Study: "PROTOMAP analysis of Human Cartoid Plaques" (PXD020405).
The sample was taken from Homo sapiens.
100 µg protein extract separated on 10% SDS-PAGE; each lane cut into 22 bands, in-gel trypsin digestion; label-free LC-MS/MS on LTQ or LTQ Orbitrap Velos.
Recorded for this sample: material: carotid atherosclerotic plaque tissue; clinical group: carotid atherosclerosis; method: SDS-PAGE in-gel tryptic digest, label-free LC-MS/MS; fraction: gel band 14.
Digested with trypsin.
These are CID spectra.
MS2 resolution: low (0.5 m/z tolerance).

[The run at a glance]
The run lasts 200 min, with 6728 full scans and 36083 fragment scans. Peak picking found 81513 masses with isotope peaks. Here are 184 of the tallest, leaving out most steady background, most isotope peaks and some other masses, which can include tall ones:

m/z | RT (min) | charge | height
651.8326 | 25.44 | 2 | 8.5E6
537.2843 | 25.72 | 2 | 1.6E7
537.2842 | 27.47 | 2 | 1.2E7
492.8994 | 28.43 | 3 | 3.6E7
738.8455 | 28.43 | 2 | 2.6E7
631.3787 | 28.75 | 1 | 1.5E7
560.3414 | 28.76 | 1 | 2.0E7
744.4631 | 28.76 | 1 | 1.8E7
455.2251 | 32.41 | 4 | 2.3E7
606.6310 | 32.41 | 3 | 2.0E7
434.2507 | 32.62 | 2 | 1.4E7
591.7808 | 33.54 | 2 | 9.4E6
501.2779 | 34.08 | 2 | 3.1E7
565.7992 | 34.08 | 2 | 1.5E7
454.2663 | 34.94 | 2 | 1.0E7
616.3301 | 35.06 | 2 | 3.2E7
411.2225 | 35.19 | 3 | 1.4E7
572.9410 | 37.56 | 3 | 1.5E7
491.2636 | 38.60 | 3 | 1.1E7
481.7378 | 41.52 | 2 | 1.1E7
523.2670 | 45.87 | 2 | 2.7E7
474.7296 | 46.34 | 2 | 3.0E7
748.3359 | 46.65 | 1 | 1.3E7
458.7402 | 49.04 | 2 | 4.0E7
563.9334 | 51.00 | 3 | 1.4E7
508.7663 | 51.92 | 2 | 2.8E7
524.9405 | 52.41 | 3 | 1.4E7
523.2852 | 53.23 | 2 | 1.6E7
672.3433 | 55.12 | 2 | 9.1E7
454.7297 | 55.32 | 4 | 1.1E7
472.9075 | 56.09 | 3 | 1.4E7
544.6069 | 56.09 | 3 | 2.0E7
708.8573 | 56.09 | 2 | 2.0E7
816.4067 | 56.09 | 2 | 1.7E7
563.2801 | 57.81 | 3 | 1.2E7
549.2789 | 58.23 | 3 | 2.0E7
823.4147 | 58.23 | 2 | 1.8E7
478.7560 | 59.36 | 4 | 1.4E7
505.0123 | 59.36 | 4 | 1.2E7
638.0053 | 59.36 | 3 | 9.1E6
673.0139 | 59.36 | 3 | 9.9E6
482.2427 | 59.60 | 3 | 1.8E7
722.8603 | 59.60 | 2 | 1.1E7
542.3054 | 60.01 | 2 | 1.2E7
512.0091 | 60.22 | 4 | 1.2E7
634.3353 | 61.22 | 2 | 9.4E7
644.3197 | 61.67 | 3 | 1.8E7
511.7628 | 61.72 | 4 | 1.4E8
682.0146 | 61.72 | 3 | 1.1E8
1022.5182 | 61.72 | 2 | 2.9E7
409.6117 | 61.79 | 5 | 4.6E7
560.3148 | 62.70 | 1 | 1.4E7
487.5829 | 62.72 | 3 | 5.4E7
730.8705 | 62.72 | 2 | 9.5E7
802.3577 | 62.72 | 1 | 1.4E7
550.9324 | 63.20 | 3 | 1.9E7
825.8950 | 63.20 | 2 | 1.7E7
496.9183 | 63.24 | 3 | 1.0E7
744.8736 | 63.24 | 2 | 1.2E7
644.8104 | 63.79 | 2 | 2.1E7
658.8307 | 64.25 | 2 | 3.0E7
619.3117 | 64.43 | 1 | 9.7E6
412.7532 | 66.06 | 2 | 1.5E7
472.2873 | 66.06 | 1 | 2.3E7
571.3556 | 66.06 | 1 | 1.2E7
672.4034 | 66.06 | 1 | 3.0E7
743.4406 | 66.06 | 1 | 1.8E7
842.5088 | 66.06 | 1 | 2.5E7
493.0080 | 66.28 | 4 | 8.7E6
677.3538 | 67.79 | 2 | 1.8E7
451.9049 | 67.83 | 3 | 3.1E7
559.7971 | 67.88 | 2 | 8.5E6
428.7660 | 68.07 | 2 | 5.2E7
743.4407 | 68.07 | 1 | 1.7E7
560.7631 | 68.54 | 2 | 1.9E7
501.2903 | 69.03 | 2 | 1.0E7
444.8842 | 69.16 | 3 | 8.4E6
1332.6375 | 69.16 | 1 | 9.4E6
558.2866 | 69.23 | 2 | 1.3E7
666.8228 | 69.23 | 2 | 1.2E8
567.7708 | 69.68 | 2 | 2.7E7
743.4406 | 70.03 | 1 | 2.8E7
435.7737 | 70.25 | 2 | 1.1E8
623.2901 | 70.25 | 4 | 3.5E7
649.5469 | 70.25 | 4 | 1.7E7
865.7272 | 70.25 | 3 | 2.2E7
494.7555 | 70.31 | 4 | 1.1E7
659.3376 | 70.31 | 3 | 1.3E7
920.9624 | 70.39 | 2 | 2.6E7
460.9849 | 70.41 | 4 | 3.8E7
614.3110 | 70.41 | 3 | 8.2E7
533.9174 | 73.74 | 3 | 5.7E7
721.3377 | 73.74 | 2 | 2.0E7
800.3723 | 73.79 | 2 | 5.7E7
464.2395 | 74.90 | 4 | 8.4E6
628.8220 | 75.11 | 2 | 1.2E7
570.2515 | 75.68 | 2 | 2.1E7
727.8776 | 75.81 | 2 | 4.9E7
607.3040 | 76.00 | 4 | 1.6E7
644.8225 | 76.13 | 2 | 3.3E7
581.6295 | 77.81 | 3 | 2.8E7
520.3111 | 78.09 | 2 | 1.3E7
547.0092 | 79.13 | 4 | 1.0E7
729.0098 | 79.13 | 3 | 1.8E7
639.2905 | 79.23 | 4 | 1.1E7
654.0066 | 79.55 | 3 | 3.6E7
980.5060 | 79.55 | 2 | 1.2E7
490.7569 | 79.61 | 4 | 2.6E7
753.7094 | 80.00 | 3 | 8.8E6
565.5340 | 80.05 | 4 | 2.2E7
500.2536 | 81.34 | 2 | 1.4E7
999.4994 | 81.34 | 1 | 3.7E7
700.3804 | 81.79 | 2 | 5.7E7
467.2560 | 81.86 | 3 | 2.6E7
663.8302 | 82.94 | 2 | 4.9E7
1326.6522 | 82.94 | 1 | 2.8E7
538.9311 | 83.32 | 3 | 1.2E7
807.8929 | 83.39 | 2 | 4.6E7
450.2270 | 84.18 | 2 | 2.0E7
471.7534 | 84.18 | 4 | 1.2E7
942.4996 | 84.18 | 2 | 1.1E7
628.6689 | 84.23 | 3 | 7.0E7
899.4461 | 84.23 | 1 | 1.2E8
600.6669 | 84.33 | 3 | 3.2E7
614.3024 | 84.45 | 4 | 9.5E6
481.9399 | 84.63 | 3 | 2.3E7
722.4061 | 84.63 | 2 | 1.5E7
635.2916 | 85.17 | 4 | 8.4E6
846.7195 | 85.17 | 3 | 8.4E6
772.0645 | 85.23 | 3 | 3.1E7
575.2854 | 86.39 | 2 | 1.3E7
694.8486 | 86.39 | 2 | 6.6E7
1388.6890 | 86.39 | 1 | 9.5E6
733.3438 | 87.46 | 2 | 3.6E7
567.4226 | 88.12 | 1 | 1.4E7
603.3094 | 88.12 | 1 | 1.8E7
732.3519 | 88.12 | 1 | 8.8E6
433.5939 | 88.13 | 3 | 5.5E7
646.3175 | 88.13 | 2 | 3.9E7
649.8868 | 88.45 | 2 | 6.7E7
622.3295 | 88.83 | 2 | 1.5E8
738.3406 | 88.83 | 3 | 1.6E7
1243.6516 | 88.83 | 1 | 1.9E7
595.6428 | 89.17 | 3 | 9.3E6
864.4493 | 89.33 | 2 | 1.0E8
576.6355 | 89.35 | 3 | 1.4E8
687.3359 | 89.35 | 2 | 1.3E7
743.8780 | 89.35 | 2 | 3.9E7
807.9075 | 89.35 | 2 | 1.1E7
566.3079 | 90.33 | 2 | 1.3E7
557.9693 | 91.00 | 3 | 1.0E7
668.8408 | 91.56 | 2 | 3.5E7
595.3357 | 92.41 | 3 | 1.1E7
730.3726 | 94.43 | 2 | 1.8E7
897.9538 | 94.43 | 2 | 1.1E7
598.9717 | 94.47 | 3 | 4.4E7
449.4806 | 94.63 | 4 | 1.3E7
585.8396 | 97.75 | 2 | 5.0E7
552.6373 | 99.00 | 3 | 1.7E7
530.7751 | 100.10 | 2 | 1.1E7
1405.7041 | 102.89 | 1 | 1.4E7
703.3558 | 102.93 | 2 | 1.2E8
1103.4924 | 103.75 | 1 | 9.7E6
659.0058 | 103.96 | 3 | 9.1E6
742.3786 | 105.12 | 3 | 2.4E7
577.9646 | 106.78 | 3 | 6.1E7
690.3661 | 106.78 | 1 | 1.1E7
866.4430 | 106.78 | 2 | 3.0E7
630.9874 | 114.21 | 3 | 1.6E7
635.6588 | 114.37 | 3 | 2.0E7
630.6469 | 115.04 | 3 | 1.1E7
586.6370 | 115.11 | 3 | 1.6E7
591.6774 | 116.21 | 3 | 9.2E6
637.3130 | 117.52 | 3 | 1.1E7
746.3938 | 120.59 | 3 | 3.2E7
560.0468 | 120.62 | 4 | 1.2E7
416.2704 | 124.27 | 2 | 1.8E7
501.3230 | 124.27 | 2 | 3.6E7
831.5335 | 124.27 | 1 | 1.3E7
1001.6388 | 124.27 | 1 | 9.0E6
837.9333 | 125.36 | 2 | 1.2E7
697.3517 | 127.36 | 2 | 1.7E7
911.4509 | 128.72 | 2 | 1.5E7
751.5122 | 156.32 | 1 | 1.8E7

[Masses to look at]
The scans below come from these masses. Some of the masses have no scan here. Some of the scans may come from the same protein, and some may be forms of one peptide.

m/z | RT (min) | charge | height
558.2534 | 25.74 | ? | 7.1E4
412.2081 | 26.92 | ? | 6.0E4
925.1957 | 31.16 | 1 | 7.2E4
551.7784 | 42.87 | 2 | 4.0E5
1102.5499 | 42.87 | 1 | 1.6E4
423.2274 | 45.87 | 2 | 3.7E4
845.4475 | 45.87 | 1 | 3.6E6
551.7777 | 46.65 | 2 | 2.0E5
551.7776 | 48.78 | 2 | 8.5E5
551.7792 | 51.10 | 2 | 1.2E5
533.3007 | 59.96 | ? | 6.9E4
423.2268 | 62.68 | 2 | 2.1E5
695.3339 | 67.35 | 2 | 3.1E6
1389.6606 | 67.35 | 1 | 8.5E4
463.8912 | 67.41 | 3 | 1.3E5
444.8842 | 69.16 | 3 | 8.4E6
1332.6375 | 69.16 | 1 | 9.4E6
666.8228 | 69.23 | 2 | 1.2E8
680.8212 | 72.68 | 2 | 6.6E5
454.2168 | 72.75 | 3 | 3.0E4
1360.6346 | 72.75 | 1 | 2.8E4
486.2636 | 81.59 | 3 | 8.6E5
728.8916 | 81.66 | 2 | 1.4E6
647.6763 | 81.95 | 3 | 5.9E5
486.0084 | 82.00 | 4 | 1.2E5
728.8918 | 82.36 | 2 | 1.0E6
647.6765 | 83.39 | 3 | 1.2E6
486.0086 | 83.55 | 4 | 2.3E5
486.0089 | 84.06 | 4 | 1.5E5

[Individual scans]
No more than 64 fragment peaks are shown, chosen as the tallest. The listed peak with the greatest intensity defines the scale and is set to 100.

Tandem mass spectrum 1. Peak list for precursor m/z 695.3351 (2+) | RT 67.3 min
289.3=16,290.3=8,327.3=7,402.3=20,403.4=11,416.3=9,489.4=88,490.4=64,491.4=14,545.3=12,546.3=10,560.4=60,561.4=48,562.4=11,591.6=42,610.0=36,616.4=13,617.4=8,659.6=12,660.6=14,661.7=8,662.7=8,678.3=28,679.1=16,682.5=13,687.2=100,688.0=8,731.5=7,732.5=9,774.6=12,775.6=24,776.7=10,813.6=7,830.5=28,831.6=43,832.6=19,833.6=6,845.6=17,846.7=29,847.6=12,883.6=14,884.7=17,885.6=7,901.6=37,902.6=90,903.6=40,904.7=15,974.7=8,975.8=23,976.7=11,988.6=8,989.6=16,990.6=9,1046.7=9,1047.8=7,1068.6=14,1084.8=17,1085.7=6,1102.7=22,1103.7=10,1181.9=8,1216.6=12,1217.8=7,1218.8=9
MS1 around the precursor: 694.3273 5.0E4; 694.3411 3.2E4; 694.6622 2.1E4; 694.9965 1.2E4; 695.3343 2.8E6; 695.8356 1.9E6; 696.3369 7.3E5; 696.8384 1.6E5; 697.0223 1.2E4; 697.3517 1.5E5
Fragment matches: 289.3 -> y2, 402.3 -> y3, 489.4 -> y4, 560.4 -> y5, 659.6 -> y6, 774.6 -> y7, 845.6 -> y8, 974.7 -> y9, 416.3 -> b4, 545.3 -> b5, 616.4 -> b6, 731.5 -> b7, 830.5 -> b8, 901.6 -> b9, 988.6 -> b10, 327.3 -> b3-H2O
Ranking:
1) ATD(cam)AEADVASLNR	40%
2) (cam)-ATDAEADVASLNR	25%
3) ATDAE(cam)ADVASLNR	5%
Too few site-determining ions to place the modification firmly.
From: Tropomyosin beta chain (TPM2, P07951) (or a close relative), if the peptide is right

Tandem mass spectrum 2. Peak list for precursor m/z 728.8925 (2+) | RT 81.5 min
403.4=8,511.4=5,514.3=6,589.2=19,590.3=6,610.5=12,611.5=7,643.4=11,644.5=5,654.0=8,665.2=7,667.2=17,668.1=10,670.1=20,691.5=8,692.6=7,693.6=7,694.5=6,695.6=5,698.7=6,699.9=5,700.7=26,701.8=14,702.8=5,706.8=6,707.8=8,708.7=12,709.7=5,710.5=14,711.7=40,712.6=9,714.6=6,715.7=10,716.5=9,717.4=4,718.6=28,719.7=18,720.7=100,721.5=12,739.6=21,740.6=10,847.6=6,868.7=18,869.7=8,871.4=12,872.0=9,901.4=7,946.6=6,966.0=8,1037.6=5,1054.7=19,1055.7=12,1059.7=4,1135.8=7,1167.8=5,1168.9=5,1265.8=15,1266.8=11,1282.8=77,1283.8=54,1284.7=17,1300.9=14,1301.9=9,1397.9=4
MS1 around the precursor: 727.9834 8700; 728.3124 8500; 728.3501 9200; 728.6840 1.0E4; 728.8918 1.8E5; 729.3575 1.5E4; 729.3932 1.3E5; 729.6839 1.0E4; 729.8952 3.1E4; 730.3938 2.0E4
Fragment matches: 403.4 -> y3, 718.6 -> y5, 847.6 -> y6, 946.6 -> y7, 1059.7 -> y8, 1300.9 -> y10, 511.4 -> b4, 610.5 -> b5, 739.6 -> b6, 868.7 -> b7, 1054.7 -> b8, 1167.8 -> b9, 1282.8 -> b10, 1037.6 -> b8-NH3, 1265.8 -> b10-NH3, 740.6 -> b6 isotope, 869.7 -> b7 isotope, 1055.7 -> b8 isotope, 1168.9 -> b9 isotope, 1266.8 -> b10-NH3 isotope, 1283.8 -> b10 isotope, 1301.9 -> y10 isotope
Ranking:
1) RIQLVEEE(cam)LDR	85%
From: Tropomyosin beta chain (TPM2, P07951) (or a close relative)

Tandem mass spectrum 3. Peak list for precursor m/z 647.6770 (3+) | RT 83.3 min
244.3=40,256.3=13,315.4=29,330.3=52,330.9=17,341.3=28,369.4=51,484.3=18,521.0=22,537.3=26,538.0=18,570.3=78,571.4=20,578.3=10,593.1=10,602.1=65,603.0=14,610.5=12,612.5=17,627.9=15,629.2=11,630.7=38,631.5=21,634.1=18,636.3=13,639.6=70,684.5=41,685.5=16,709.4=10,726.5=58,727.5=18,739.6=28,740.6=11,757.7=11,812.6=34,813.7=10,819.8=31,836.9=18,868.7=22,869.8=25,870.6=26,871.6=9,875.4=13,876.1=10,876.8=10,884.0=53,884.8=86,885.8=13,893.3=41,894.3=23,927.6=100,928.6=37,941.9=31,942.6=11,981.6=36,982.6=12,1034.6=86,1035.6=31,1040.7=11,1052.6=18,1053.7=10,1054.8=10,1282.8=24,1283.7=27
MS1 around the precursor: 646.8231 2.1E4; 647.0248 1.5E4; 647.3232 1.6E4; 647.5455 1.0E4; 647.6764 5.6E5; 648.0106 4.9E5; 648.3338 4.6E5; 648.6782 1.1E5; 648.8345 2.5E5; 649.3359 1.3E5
Fragment matches: 330.3 -> y5^2, 537.3 -> y8^2, 602.1 -> y9^2, 836.9 -> y13^2, 893.3 -> y14^2, 256.3 -> b4^2, 610.5 -> b5, 868.7 -> b7, 1282.8 -> b10, 819.8 -> b13^2, 884.0 -> b14^2
Ranking:
1) RIQLVEEE(cam)LDRAQER	45%
2) RIQLVEEELD(cam)RAQER	25%
Too few site-determining ions to place the modification firmly.
From: Tropomyosin beta chain (TPM2, P07951) (or a close relative), if the peptide is right

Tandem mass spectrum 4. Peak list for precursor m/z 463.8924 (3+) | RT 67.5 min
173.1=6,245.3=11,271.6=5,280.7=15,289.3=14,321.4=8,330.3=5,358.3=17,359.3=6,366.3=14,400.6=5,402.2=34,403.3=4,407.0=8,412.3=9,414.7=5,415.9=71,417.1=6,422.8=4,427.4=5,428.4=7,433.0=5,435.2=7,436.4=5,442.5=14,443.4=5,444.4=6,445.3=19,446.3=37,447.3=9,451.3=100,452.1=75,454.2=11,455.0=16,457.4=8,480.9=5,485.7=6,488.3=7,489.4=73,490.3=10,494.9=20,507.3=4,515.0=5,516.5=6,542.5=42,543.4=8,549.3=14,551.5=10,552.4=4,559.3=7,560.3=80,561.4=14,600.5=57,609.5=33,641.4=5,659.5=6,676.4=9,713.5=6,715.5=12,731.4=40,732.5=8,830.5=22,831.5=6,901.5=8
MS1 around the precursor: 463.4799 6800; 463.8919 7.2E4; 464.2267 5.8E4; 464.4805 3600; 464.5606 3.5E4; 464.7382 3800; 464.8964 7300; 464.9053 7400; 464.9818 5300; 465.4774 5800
Fragment matches: 289.3 -> y2, 402.2 -> y3, 489.4 -> y4, 245.3 -> y4^2, 560.3 -> y5, 659.5 -> y6, 330.3 -> y6^2, 516.5 -> y9^2, 609.5 -> y11^2, 173.1 -> b2, 488.3 -> b5, 559.3 -> b6, 731.4 -> b7, 366.3 -> b7^2, 830.5 -> b8, 415.9 -> b8^2, 901.5 -> b9, 451.3 -> b9^2, 494.9 -> b10^2, 551.5 -> b11^2, 321.4 -> y6-H2O^2, 407.0 -> b8-H2O^2, 442.5 -> b9-H2O^2, 542.5 -> b11-H2O^2, 403.3 -> y3 isotope, 490.3 -> y4 isotope, 561.4 -> y5 isotope, 732.5 -> b7 isotope
Ranking:
1) ATDAEAD(cam)VASLNR	85%
From: Tropomyosin beta chain (TPM2, P07951) (or a close relative)

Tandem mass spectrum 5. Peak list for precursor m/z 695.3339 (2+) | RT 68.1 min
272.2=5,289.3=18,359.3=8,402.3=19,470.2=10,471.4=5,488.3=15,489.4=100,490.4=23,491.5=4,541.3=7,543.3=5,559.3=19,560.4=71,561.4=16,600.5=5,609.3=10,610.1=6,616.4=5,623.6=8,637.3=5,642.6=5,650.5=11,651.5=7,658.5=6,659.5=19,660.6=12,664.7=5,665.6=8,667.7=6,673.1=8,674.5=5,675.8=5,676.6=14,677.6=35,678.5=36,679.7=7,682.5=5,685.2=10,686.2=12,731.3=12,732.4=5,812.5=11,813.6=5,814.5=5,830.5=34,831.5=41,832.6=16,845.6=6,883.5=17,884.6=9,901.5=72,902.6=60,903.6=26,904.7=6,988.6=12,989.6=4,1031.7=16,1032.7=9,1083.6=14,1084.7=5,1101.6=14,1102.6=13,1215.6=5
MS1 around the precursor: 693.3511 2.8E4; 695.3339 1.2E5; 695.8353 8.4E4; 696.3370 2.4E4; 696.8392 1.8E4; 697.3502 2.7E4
Same neutral mass as scan 4, in a different charge state. The peaks in common include that scan's b7, b8, b9, y2, y3, y4, y5 and y6.
Fragment matches: 289.3 -> y2, 402.3 -> y3, 489.4 -> y4, 560.4 -> y5, 659.5 -> y6, 831.5 -> y7, 902.6 -> y8, 1031.7 -> y9, 1102.6 -> y10, 359.3 -> b4, 488.3 -> b5, 559.3 -> b6, 731.3 -> b7, 830.5 -> b8, 901.5 -> b9, 988.6 -> b10, 1101.6 -> b11, 1215.6 -> b12, 272.2 -> y2-NH3, 470.2 -> b5-H2O, 541.3 -> b6-H2O, 812.5 -> b8-H2O, 883.5 -> b9-H2O, 1083.6 -> b11-H2O, 686.2 -> p-H2O^2, 490.4 -> y4 isotope, 561.4 -> y5 isotope, 732.4 -> b7 isotope, 832.6 -> y7 isotope, 884.6 -> b9-H2O isotope, 903.6 -> y8 isotope, 989.6 -> b10 isotope, 1032.7 -> y9 isotope
Ranking:
1) ATDAEAD(cam)VASLNR	75%
From: Tropomyosin beta chain (TPM2, P07951) (or a close relative), if the peptide is right

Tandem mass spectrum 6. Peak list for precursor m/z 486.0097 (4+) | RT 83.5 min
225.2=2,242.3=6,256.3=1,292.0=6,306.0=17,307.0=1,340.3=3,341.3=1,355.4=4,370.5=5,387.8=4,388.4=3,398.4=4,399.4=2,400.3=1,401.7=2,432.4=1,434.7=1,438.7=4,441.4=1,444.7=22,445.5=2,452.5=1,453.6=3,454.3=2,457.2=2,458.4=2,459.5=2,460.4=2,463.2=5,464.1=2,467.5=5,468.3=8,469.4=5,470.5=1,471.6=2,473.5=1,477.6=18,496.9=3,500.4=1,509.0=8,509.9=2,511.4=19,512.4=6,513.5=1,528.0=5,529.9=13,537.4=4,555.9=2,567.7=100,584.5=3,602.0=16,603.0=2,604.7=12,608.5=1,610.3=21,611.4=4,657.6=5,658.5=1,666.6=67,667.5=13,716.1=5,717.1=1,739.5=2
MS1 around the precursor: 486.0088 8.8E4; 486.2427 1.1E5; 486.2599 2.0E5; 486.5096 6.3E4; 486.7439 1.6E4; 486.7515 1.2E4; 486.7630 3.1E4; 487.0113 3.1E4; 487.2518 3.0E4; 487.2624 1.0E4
Fragment matches: 509.0 -> y8^2, 602.0 -> y9^2, 666.6 -> y10^2, 716.1 -> y11^2, 477.6 -> y11^3, 398.4 -> b3, 511.4 -> b4, 610.3 -> b5, 306.0 -> b5^2, 528.0 -> b8^2, 584.5 -> b9^2, 242.3 -> a2, 444.7 -> y7^2 or y10^3, 399.4 -> b3 isotope, 512.4 -> b4 isotope, 611.4 -> b5 isotope
Ranking:
1) RIQLVEE(cam)ELDRAQER	45%
2) RIQLVEEE(cam)LDRAQER	25%
Too few site-determining ions to place the modification firmly.
From: Tropomyosin beta chain (TPM2, P07951) (or a close relative), if the peptide is right

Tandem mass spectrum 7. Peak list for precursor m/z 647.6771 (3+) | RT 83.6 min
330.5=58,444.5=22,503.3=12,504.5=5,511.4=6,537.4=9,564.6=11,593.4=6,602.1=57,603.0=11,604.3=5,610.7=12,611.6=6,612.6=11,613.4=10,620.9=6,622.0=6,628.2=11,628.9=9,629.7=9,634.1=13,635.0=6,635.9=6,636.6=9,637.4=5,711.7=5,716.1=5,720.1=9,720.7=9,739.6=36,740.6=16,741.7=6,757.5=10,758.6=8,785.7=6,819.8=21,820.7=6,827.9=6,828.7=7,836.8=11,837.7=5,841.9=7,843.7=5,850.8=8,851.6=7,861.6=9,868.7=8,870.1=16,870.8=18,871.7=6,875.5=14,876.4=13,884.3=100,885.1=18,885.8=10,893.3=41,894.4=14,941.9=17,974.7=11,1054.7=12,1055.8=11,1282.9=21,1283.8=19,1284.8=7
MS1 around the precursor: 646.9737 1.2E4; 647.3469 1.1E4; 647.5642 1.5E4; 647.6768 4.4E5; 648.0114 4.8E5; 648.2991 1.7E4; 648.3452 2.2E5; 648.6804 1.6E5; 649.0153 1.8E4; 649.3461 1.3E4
Compared with scan 2, the neutral mass is about 484.24 Da heavier. Recurring here: scan 2's b4, b5, b6, b7, b8 and b10.
Fragment matches: 503.3 -> y4, 330.5 -> y5^2, 444.5 -> y7^2, 537.4 -> y8^2, 602.1 -> y9^2, 716.1 -> y11^2, 836.8 -> y13^2, 893.3 -> y14^2, 511.4 -> b4, 610.7 -> b5, 739.6 -> b6, 868.7 -> b7, 1054.7 -> b8, 1282.9 -> b10, 720.1 -> b11^2, 819.8 -> b13^2, 884.3 -> b14^2, 757.5 -> y6-NH3, 504.5 -> y4 isotope, 611.6 -> b5 isotope, 740.6 -> b6 isotope, 1283.8 -> b10 isotope
Ranking:
1) RIQLVEEE(cam)LDRAQER	70%
From: Tropomyosin beta chain (TPM2, P07951) (or a close relative), if the peptide is right

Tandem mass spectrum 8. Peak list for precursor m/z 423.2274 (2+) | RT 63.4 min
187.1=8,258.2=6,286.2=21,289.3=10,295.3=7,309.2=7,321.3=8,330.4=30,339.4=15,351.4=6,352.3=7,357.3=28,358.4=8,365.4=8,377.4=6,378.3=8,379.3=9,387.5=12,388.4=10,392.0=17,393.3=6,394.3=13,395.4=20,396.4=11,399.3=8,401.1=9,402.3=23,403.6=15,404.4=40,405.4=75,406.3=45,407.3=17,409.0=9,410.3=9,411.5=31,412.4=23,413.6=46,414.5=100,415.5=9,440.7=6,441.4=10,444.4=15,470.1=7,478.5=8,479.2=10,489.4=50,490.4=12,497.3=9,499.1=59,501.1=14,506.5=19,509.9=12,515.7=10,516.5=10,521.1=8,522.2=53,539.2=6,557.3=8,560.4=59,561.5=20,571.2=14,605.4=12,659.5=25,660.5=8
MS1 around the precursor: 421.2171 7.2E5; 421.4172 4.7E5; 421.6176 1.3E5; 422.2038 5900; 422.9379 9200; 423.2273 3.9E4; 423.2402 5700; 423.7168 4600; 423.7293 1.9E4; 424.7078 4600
Compared with scan 4, the neutral mass is about 544.22 Da lighter. Recurring here: scan 4's y2, y3, y4, y5, y6 and y6^2. Moved by the same mass: that scan's b7 to 187.1 (b2 here), b8 to 286.2 (b3 here), b9 to 357.3 (b4 here).
Fragment matches: 289.3 -> y2, 402.3 -> y3, 489.4 -> y4, 560.4 -> y5, 659.5 -> y6, 330.4 -> y6^2, 187.1 -> b2, 286.2 -> b3, 357.3 -> b4, 444.4 -> b5, 557.3 -> b6, 258.2 -> a3, 414.5 -> p-H2O^2, 358.4 -> b4 isotope, 490.4 -> y4 isotope, 561.5 -> y5 isotope, 660.5 -> y6 isotope
Ranking:
1) ADVASLNR	99%
From: Tropomyosin beta chain (TPM2, P07951) (or a close relative)

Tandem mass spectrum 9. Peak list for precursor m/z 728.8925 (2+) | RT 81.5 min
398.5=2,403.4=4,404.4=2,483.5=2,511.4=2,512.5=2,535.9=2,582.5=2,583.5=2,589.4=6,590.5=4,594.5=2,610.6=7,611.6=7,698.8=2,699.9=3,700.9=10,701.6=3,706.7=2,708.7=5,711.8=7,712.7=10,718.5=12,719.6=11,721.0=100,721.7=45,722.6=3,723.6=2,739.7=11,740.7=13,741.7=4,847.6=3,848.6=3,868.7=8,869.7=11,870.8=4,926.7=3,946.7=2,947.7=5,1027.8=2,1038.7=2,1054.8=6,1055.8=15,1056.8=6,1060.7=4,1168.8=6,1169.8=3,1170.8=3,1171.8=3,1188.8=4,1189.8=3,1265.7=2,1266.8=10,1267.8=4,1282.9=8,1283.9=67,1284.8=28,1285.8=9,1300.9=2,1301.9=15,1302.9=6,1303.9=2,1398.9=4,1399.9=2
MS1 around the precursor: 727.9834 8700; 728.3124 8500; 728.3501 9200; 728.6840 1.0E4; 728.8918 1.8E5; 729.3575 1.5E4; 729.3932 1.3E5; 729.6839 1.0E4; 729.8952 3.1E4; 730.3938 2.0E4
Same precursor as scan 2 and at about the same time. Recurring here: scan 2's b7, b8, b10, y3, y5, y6, y7 and y10.
Fragment matches: 403.4 -> y3, 589.4 -> y4, 718.5 -> y5, 847.6 -> y6, 946.7 -> y7, 1300.9 -> y10, 398.5 -> b3, 610.6 -> b5, 739.7 -> b6, 868.7 -> b7, 1054.8 -> b8, 1282.9 -> b10, 1283.9 -> y10-NH3, 721.7 -> b6-H2O, 1265.7 -> b10-NH3, 483.5 -> a4, 1284.8 -> y10-NH3 isotope
Ranking:
1) RIQLVEEE(cam)LDR	85%
From: Tropomyosin beta chain (TPM2, P07951) (or a close relative)

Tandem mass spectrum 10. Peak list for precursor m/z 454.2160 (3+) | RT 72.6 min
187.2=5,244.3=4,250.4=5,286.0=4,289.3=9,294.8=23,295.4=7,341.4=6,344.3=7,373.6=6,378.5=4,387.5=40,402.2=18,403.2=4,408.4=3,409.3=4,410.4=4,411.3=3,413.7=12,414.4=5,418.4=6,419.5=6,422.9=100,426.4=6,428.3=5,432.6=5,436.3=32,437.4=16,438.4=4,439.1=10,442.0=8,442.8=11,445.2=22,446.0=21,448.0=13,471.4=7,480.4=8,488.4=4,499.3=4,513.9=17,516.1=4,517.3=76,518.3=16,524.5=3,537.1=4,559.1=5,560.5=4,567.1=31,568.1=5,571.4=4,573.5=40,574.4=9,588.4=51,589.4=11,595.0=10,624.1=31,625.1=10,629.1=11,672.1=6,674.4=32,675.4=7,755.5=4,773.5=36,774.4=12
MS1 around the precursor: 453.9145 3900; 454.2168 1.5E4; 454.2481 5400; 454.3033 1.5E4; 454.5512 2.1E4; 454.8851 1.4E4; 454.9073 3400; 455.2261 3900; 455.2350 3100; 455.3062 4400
Compared with scan 4, the neutral mass is about 29.03 Da lighter. Recurring here: that scan's b5 and y2. Moved by the same mass, divided by the ion's charge: that scan's b10^2 to 480.4, y11^2 to 595.0.
Fragment matches: 289.3 -> y2, 517.3 -> y4, 588.4 -> y5, 294.8 -> y5^2, 344.3 -> y6^2, 595.0 -> y11^2, 488.4 -> b5, 674.4 -> b7, 773.5 -> b8, 387.5 -> b8^2, 422.9 -> b9^2, 480.4 -> b10^2, 413.7 -> b9-H2O^2, 518.3 -> y4 isotope, 589.4 -> y5 isotope, 675.4 -> b7 isotope, 774.4 -> b8 isotope
Ranking:
1) ATDAEADVAS(fo)LNR	90%
From: Tropomyosin beta chain (TPM2, P07951) (or a close relative)

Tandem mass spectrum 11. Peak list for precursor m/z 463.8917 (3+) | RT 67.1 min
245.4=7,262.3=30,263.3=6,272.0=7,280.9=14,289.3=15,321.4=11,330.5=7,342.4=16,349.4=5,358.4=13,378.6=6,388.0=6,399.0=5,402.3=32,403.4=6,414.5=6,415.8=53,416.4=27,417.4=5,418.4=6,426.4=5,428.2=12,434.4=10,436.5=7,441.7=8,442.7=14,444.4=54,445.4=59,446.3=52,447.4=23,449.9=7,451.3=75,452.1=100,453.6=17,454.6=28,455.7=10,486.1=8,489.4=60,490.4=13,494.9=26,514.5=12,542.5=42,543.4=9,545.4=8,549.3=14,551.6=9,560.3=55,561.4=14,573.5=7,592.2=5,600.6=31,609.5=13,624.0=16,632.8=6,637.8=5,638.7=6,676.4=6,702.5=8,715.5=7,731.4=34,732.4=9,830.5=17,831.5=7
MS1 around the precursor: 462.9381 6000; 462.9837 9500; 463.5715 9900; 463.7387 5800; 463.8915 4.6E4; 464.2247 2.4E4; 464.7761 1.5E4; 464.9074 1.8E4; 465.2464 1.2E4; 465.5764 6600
Fragment matches: 289.3 -> y2, 402.3 -> y3, 489.4 -> y4, 560.3 -> y5, 280.9 -> y5^2, 330.5 -> y6^2, 388.0 -> y7^2, 609.5 -> y11^2, 545.4 -> b5, 731.4 -> b7, 830.5 -> b8, 415.8 -> b8^2, 451.3 -> b9^2, 494.9 -> b10^2, 551.6 -> b11^2, 542.5 -> b11-H2O^2 or y5-H2O, 403.4 -> y3 isotope, 490.4 -> y4 isotope, 561.4 -> y5 isotope, 732.4 -> b7 isotope, 831.5 -> b8 isotope
Ranking:
1) ATD(cam)AEADVASLNR	35%
2) ATDAEAD(cam)VASLNR	15%
3) ATDAE(cam)ADVASLNR	10%
4) (cam)-ATDAEADVASLNR	10%
Too few site-determining ions to place the modification firmly.
From: Tropomyosin beta chain (TPM2, P07951) (or a close relative), if the peptide is right

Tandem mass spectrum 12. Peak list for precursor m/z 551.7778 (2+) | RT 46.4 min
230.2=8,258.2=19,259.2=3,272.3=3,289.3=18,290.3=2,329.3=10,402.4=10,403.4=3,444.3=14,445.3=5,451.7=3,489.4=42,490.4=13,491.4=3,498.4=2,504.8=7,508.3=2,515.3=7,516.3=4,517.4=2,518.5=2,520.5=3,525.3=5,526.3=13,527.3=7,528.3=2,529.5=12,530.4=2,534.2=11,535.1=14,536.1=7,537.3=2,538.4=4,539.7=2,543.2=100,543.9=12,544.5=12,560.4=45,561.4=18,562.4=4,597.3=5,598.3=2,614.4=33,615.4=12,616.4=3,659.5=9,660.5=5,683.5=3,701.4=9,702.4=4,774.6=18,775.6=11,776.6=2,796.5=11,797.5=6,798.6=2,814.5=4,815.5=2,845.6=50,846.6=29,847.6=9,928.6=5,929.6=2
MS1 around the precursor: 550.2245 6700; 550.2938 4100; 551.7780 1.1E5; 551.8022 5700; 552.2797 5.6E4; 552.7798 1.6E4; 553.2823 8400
Compared with scan 8, this peptide measures about 257.10 Da heavier. The peaks in common include that scan's y2, y3, y4, y5 and y6. Moved by the same mass: scan 8's b2 to 444.3 (b4 here), b4 to 614.4 (b6 here), b5 to 701.4 (b7 here), b6 to 814.5 (b8 here).
Fragment matches: 289.3 -> y2, 402.4 -> y3, 489.4 -> y4, 560.4 -> y5, 659.5 -> y6, 774.6 -> y7, 845.6 -> y8, 258.2 -> b2, 329.3 -> b3, 444.3 -> b4, 614.4 -> b6, 701.4 -> b7, 814.5 -> b8, 928.6 -> b9, 525.3 -> b5-H2O, 683.5 -> b7-H2O, 796.5 -> b8-H2O, 230.2 -> a2, 543.2 -> p-H2O^2, 403.4 -> y3 isotope, 445.3 -> b4 isotope, 490.4 -> y4 isotope, 561.4 -> y5 isotope, 615.4 -> b6 isotope, 660.5 -> y6 isotope, 702.4 -> b7 isotope, 775.6 -> y7 isotope, 797.5 -> b8-H2O isotope, 815.5 -> b8 isotope, 846.6 -> y8 isotope, 929.6 -> b9 isotope
Ranking:
1) AE(cam)ADVASLNR	60%
2) (cam)-AEADVASLNR	15%
Too few site-determining ions to place the modification firmly.
From: Tropomyosin beta chain (TPM2, P07951) (or a close relative), if the peptide is right

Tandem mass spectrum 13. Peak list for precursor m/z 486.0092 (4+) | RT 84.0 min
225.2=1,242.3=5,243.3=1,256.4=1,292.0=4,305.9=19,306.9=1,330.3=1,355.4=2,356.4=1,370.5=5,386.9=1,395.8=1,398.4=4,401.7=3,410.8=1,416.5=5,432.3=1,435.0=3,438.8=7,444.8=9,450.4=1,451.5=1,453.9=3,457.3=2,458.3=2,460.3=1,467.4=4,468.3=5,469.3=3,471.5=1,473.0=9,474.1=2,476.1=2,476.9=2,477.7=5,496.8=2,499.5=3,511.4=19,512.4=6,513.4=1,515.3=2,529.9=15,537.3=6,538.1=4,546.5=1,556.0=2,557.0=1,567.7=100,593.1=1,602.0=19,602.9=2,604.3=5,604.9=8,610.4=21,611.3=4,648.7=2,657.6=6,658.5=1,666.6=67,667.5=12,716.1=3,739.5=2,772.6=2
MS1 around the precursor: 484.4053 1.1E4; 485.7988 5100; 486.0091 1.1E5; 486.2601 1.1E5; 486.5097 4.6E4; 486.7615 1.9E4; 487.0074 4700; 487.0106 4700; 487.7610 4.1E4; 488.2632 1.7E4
Fragment matches: none
Ranking: no confident match

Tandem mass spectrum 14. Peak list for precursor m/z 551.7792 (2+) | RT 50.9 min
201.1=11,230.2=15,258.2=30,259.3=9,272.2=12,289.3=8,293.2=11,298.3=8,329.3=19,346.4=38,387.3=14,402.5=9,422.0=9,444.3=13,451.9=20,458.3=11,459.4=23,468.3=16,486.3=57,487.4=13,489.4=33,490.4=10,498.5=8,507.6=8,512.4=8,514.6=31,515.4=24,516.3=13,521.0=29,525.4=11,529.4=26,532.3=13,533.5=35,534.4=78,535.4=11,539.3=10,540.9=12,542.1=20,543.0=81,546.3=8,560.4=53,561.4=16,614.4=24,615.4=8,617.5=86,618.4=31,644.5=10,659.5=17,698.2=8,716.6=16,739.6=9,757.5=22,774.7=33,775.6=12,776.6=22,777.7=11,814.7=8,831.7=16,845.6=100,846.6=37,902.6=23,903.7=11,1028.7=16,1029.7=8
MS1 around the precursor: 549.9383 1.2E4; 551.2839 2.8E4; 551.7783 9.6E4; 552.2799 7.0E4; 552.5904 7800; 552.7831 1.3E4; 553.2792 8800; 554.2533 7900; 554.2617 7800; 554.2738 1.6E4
Fragment matches: 289.3 -> y2, 402.5 -> y3, 489.4 -> y4, 560.4 -> y5, 659.5 -> y6, 774.7 -> y7, 845.6 -> y8, 258.2 -> b2, 329.3 -> b3, 444.3 -> b4, 614.4 -> b6, 757.5 -> y7-NH3, 507.6 -> y9-H2O^2, 525.4 -> b5-H2O, 230.2 -> a2, 543.0 -> p-H2O^2, 490.4 -> y4 isotope, 561.4 -> y5 isotope, 615.4 -> b6 isotope, 775.6 -> y7 isotope, 846.6 -> y8 isotope
Ranking:
1) AE(cam)ADVASLNR	20%
2) AEAD(cam)VASLNR	15%
3) (cam)-AEADVASLNR	5%
Too few site-determining ions to place the modification firmly.
From: Tropomyosin beta chain (TPM2, P07951) (or a close relative), if the peptide is right

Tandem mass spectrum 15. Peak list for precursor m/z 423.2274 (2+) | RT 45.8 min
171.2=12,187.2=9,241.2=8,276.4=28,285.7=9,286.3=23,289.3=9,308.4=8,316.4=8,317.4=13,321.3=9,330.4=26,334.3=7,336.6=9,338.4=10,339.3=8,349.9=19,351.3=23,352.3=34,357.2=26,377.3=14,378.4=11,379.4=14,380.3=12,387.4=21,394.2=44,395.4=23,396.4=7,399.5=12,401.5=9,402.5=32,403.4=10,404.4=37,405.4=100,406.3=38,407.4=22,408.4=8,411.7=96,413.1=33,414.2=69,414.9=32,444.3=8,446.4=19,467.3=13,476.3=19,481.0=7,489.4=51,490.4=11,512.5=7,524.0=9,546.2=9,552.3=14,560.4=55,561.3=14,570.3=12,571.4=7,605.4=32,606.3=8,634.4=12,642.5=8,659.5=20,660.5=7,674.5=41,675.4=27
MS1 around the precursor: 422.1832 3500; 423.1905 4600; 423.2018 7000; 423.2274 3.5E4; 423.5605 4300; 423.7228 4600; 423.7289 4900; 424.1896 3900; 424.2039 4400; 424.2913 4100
Same precursor as scan 8, but 18 min earlier. The peaks in common include scan 8's b4, b5, y2, y3, y4, y5, y6 and y6^2.
Fragment matches: 289.3 -> y2, 402.5 -> y3, 489.4 -> y4, 560.4 -> y5, 659.5 -> y6, 330.4 -> y6^2, 187.2 -> b2, 286.3 -> b3, 357.2 -> b4, 444.3 -> b5, 642.5 -> y6-NH3, 414.2 -> p-H2O^2, 403.4 -> y3 isotope, 490.4 -> y4 isotope, 561.3 -> y5 isotope, 660.5 -> y6 isotope
Ranking:
1) ADVASLNR	99%
From: Tropomyosin beta chain (TPM2, P07951) (or a close relative)

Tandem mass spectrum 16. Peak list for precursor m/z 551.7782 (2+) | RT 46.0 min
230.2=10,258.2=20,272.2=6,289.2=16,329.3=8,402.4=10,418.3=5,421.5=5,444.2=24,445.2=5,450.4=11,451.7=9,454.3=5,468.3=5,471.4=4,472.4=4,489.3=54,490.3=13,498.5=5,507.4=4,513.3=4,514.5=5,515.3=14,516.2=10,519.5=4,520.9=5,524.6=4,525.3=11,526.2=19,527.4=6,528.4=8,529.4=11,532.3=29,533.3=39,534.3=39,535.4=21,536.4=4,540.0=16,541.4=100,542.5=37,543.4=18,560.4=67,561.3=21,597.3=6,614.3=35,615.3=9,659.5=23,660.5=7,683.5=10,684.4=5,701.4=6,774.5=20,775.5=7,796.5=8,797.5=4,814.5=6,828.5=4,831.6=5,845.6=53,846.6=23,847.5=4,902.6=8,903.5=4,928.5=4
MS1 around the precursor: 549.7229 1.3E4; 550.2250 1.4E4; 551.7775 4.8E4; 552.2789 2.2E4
Compared with scan 8, this peptide measures about 257.10 Da heavier. Recurring here: scan 8's y2, y3, y4, y5 and y6. Moved by the same mass: scan 8's b2 to 444.2 (b4 here), b4 to 614.3 (b6 here), b5 to 701.4 (b7 here), b6 to 814.5 (b8 here).
Fragment matches: 289.2 -> y2, 402.4 -> y3, 489.3 -> y4, 560.4 -> y5, 659.5 -> y6, 774.5 -> y7, 845.6 -> y8, 258.2 -> b2, 329.3 -> b3, 444.2 -> b4, 614.3 -> b6, 701.4 -> b7, 814.5 -> b8, 928.5 -> b9, 471.4 -> y4-H2O, 828.5 -> y8-NH3, 525.3 -> b5-H2O, 796.5 -> b8-H2O, 230.2 -> a2, 515.3 -> a5, 445.2 -> b4 isotope, 490.3 -> y4 isotope, 561.3 -> y5 isotope, 615.3 -> b6 isotope, 660.5 -> y6 isotope, 775.5 -> y7 isotope, 797.5 -> b8-H2O isotope, 846.6 -> y8 isotope
Ranking:
1) AE(cam)ADVASLNR	70%
From: Tropomyosin beta chain (TPM2, P07951) (or a close relative), if the peptide is right

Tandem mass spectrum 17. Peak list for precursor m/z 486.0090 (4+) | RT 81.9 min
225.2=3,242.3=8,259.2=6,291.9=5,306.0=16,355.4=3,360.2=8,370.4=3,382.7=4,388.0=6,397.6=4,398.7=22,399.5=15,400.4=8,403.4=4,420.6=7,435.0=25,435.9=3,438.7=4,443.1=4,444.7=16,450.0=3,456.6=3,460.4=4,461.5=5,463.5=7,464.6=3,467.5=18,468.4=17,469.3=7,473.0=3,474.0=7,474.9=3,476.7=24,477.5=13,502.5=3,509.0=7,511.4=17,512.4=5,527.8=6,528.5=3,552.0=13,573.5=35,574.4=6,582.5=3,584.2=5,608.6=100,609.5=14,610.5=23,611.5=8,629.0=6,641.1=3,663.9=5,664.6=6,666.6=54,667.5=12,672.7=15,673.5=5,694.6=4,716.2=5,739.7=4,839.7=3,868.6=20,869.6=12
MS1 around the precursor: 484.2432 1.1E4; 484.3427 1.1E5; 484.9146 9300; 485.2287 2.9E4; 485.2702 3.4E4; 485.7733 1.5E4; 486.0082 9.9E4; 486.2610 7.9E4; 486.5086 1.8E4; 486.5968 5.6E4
Fragment matches: 509.0 -> y8^2, 666.6 -> y10^2, 511.4 -> b4, 610.5 -> b5, 306.0 -> b5^2, 242.3 -> a2, 444.7 -> y7^2 or y10^3, 512.4 -> b4 isotope, 611.5 -> b5 isotope
Ranking:
1) RIQLVEE(cam)ELDRAQER	40%
2) RIQLVE(cam)EELDRAQER	35%
3) RIQLVEEE(cam)LDRAQER	15%
Too few site-determining ions to place the modification firmly.
From: Tropomyosin beta chain (TPM2, P07951) (or a close relative)

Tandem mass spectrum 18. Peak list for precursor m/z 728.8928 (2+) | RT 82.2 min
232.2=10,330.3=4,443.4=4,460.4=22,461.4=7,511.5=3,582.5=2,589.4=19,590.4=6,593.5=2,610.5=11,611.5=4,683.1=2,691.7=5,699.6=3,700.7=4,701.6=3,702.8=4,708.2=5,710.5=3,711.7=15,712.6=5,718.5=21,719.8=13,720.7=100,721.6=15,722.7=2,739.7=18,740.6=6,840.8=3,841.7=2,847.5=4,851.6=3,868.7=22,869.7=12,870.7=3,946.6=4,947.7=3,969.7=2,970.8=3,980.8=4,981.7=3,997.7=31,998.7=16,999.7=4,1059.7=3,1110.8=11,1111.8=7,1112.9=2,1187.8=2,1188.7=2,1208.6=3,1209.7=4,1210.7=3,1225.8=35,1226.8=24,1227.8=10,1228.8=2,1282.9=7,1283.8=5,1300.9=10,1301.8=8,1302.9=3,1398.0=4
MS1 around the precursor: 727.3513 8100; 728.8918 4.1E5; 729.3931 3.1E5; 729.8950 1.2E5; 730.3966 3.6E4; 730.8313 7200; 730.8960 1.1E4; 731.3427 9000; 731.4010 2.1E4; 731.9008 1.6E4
Fragment matches: none
Ranking: unidentified

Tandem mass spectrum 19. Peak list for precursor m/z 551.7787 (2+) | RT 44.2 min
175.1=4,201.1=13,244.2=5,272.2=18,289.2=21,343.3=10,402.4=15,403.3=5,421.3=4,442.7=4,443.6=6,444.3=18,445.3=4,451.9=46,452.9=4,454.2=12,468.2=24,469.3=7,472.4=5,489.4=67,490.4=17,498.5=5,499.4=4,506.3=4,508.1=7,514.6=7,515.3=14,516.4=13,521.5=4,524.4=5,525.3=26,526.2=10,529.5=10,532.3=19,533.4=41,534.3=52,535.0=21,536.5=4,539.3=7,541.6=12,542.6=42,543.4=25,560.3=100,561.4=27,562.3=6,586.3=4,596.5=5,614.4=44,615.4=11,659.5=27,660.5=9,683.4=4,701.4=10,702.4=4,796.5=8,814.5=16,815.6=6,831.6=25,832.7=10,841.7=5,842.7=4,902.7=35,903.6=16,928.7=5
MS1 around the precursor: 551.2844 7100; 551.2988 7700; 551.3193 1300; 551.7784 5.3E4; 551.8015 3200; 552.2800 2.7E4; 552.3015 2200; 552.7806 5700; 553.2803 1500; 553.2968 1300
Relative to scan 8, the neutral mass is about 257.10 Da heavier. The peaks in common include scan 8's y2, y3, y4, y5 and y6. Shifted by that mass: that scan's b2 to 444.3 (b4 here), b4 to 614.4 (b6 here), b5 to 701.4 (b7 here), b6 to 814.5 (b8 here).
Fragment matches: 289.2 -> y2, 402.4 -> y3, 489.4 -> y4, 560.3 -> y5, 659.5 -> y6, 831.6 -> y7, 902.7 -> y8, 451.9 -> y8^2, 201.1 -> b2, 272.2 -> b3, 444.3 -> b4, 614.4 -> b6, 701.4 -> b7, 814.5 -> b8, 928.7 -> b9, 472.4 -> y4-NH3, 525.3 -> b5-H2O, 596.5 -> b6-H2O, 683.4 -> b7-H2O, 796.5 -> b8-H2O, 244.2 -> a3, 515.3 -> a5, 542.6 -> p-H2O^2, 403.3 -> y3 isotope, 445.3 -> b4 isotope, 490.4 -> y4 isotope, 526.2 -> b5-H2O isotope, 561.4 -> y5 isotope, 615.4 -> b6 isotope, 660.5 -> y6 isotope, 702.4 -> b7 isotope, 815.6 -> b8 isotope, 832.7 -> y7 isotope, 903.6 -> y8 isotope
Ranking:
1) AEAD(cam)VASLNR	90%
From: Tropomyosin beta chain (TPM2, P07951) (or a close relative)

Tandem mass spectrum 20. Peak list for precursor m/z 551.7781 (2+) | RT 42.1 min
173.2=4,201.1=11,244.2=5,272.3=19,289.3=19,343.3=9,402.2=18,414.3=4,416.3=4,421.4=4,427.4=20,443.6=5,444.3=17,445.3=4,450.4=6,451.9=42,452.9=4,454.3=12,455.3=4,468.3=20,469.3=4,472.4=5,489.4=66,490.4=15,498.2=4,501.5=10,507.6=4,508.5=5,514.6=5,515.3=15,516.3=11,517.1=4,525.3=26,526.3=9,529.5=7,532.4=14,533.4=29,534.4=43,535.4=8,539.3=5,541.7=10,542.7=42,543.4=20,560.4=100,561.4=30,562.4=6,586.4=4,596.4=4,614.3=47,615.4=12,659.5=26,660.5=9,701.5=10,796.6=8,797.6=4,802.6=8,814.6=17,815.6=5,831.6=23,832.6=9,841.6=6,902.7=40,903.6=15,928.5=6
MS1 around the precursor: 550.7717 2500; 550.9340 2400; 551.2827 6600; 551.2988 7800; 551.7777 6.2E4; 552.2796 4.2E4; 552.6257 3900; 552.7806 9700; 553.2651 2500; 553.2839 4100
The same precursor as scan 19, but 2 min earlier. The peaks in common include that scan's y2, y3, y4, y5, y6, y7, y8 and y8^2.
Fragment matches: 289.3 -> y2, 402.2 -> y3, 489.4 -> y4, 560.4 -> y5, 659.5 -> y6, 831.6 -> y7, 902.7 -> y8, 451.9 -> y8^2, 201.1 -> b2, 272.3 -> b3, 444.3 -> b4, 614.3 -> b6, 701.5 -> b7, 928.5 -> b9, 472.4 -> y4-NH3, 525.3 -> b5-H2O, 596.4 -> b6-H2O, 796.6 -> b8-H2O, 173.2 -> a2, 244.2 -> a3, 586.4 -> a6, 814.6 -> b8 or y7-NH3, 542.7 -> p-H2O^2, 445.3 -> b4 isotope, 490.4 -> y4 isotope, 526.3 -> b5-H2O isotope, 561.4 -> y5 isotope, 615.4 -> b6 isotope, 660.5 -> y6 isotope, 797.6 -> b8-H2O isotope, 832.6 -> y7 isotope, 903.6 -> y8 isotope
Ranking:
1) AEAD(cam)VASLNR	90%
From: Tropomyosin beta chain (TPM2, P07951) (or a close relative)

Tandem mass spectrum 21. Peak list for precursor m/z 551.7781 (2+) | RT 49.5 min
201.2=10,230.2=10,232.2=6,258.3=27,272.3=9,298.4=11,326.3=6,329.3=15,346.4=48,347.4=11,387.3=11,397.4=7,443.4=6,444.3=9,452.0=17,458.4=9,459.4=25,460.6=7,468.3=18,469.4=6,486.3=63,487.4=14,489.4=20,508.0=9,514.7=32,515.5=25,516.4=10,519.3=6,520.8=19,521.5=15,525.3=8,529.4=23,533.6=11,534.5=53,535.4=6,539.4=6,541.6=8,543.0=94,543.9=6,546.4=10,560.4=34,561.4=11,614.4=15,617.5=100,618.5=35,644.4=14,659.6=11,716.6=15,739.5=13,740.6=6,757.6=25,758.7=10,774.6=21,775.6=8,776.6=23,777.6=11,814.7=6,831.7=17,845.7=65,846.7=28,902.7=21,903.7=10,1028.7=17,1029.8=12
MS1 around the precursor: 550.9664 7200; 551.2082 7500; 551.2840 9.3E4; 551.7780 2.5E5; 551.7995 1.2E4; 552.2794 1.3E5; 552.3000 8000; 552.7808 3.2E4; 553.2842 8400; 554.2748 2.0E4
Fragment matches: none
Ranking: no confident match

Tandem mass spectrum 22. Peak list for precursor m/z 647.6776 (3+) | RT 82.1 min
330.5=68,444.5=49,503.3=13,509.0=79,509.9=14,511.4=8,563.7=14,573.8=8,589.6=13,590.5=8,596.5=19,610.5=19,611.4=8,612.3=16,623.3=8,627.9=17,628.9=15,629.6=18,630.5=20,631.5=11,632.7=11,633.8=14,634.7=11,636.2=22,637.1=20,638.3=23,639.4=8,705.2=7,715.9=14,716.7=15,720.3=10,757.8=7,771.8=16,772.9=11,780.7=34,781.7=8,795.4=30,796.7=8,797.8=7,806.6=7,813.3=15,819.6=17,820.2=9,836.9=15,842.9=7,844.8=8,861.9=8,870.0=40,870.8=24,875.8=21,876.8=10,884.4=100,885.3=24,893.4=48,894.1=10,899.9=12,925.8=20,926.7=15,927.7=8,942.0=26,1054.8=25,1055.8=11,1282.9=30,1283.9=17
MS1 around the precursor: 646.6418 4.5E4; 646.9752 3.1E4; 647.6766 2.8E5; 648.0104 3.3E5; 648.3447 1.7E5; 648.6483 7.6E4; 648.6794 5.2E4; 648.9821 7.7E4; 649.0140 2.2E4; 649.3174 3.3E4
Against scan 2, this peptide measures about 484.24 Da heavier. The peaks in common include that scan's b4, b5, b8 and b10.
Fragment matches: 503.3 -> y4, 330.5 -> y5^2, 444.5 -> y7^2, 509.0 -> y8^2, 715.9 -> y11^2, 836.9 -> y13^2, 893.4 -> y14^2, 511.4 -> b4, 610.5 -> b5, 925.8 -> b7, 1054.8 -> b8, 1282.9 -> b10, 720.3 -> b11^2, 819.6 -> b13^2, 884.4 -> b14^2, 611.4 -> b5 isotope, 926.7 -> b7 isotope, 1055.8 -> b8 isotope, 1283.9 -> b10 isotope
Ranking:
1) RIQLVE(cam)EELDRAQER	60%
2) RIQLVEE(cam)ELDRAQER	15%
Too few site-determining ions to place the modification firmly.
From: Tropomyosin beta chain (TPM2, P07951) (or a close relative), if the peptide is right

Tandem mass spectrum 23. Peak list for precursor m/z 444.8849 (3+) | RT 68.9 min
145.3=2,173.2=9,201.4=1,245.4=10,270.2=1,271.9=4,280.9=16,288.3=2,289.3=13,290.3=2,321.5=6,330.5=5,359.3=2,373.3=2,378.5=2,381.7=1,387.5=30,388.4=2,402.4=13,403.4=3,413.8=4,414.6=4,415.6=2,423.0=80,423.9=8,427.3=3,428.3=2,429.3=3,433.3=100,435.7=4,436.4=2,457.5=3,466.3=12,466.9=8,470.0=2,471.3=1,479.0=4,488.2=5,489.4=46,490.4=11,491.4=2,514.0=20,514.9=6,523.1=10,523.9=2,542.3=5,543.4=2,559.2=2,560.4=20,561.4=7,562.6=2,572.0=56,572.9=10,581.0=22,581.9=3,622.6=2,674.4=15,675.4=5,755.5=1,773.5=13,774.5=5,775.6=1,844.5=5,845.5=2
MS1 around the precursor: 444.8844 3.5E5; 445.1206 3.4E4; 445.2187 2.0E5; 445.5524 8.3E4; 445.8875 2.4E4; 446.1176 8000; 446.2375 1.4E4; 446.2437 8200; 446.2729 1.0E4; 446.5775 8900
Against scan 4, this peptide measures about 57.02 Da lighter. The peaks in common include scan 4's b2, b6, y2, y3, y4, y4^2, y5 and y6^2. Shifted by that mass, divided by the ion's charge: scan 4's b7 to 674.4, b8 to 773.5, b8^2 to 387.5, b9 to 844.5, b9^2 to 423.0.
Fragment matches: 289.3 -> y2, 402.4 -> y3, 489.4 -> y4, 245.4 -> y4^2, 560.4 -> y5, 330.5 -> y6^2, 581.0 -> y11^2, 173.2 -> b2, 288.3 -> b3, 359.3 -> b4, 559.2 -> b6, 674.4 -> b7, 773.5 -> b8, 387.5 -> b8^2, 844.5 -> b9, 423.0 -> b9^2, 466.3 -> b10^2, 523.1 -> b11^2, 572.0 -> y11-H2O^2, 413.8 -> b9-H2O^2, 514.0 -> b11-H2O^2, 403.4 -> y3 isotope, 490.4 -> y4 isotope, 561.4 -> y5 isotope, 675.4 -> b7 isotope
Ranking:
1) ATDAEADVASLNR	99%
From: Tropomyosin beta chain (TPM2, P07951) (or a close relative)

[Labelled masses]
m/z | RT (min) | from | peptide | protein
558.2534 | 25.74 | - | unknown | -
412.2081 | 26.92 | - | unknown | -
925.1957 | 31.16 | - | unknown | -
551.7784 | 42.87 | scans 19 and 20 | AEAD(cam)VASLNR | TPM2 (or a close relative)
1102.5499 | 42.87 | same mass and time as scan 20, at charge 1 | AEAD(cam)VASLNR | TPM2 (or a close relative)
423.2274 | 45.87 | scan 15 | ADVASLNR | TPM2 (or a close relative)
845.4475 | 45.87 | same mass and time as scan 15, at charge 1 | ADVASLNR | TPM2 (or a close relative)
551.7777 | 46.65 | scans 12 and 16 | AE(cam)ADVASLNR (uncertain) | TPM2 (or a close relative), if the peptide is right
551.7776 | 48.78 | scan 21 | unknown | -
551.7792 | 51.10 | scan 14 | AE(cam)ADVASLNR (only a guess) | TPM2 (or a close relative), if the peptide is right
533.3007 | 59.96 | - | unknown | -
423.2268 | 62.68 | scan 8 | ADVASLNR | TPM2 (or a close relative)
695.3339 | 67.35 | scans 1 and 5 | ATDAEAD(cam)VASLNR (uncertain) | TPM2 (or a close relative), if the peptide is right
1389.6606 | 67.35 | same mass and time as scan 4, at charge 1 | ATDAEAD(cam)VASLNR | TPM2 (or a close relative)
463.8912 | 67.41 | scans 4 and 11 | ATDAEAD(cam)VASLNR | TPM2 (or a close relative)
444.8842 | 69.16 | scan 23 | ATDAEADVASLNR | TPM2 (or a close relative)
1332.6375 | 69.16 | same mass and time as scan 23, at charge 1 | ATDAEADVASLNR | TPM2 (or a close relative)
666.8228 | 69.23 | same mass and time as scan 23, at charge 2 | ATDAEADVASLNR | TPM2 (or a close relative)
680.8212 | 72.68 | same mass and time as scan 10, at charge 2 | ATDAEADVAS(fo)LNR | TPM2 (or a close relative)
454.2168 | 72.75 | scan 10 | ATDAEADVAS(fo)LNR | TPM2 (or a close relative)
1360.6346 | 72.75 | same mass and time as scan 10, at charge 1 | ATDAEADVAS(fo)LNR | TPM2 (or a close relative)
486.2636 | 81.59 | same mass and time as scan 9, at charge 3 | RIQLVEEE(cam)LDR | TPM2 (or a close relative)
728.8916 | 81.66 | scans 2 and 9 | RIQLVEEE(cam)LDR | TPM2 (or a close relative)
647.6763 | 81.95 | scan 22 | RIQLVE(cam)EELDRAQER (uncertain) | TPM2 (or a close relative), if the peptide is right
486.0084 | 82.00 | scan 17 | RIQLVEE(cam)ELDRAQER (site uncertain) | TPM2 (or a close relative)
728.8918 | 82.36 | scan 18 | unknown | -
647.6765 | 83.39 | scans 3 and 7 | RIQLVEEE(cam)LDRAQER (uncertain) | TPM2 (or a close relative), if the peptide is right
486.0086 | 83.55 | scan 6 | RIQLVEE(cam)ELDRAQER (only a guess) | TPM2 (or a close relative), if the peptide is right
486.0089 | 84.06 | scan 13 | unknown | -

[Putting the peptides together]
- Scans 2, 4, 8, 9, 10, 15, 17, 19, 20 and 23: 5 peptides of Tropomyosin beta chain (TPM2, P07951). These scans cover residues 78-105 of its 284 residues. Each could also come from a close relative. Scans 1, 3, 5, 6, 7, 11, 12, 14, 16 and 22 may belong here too.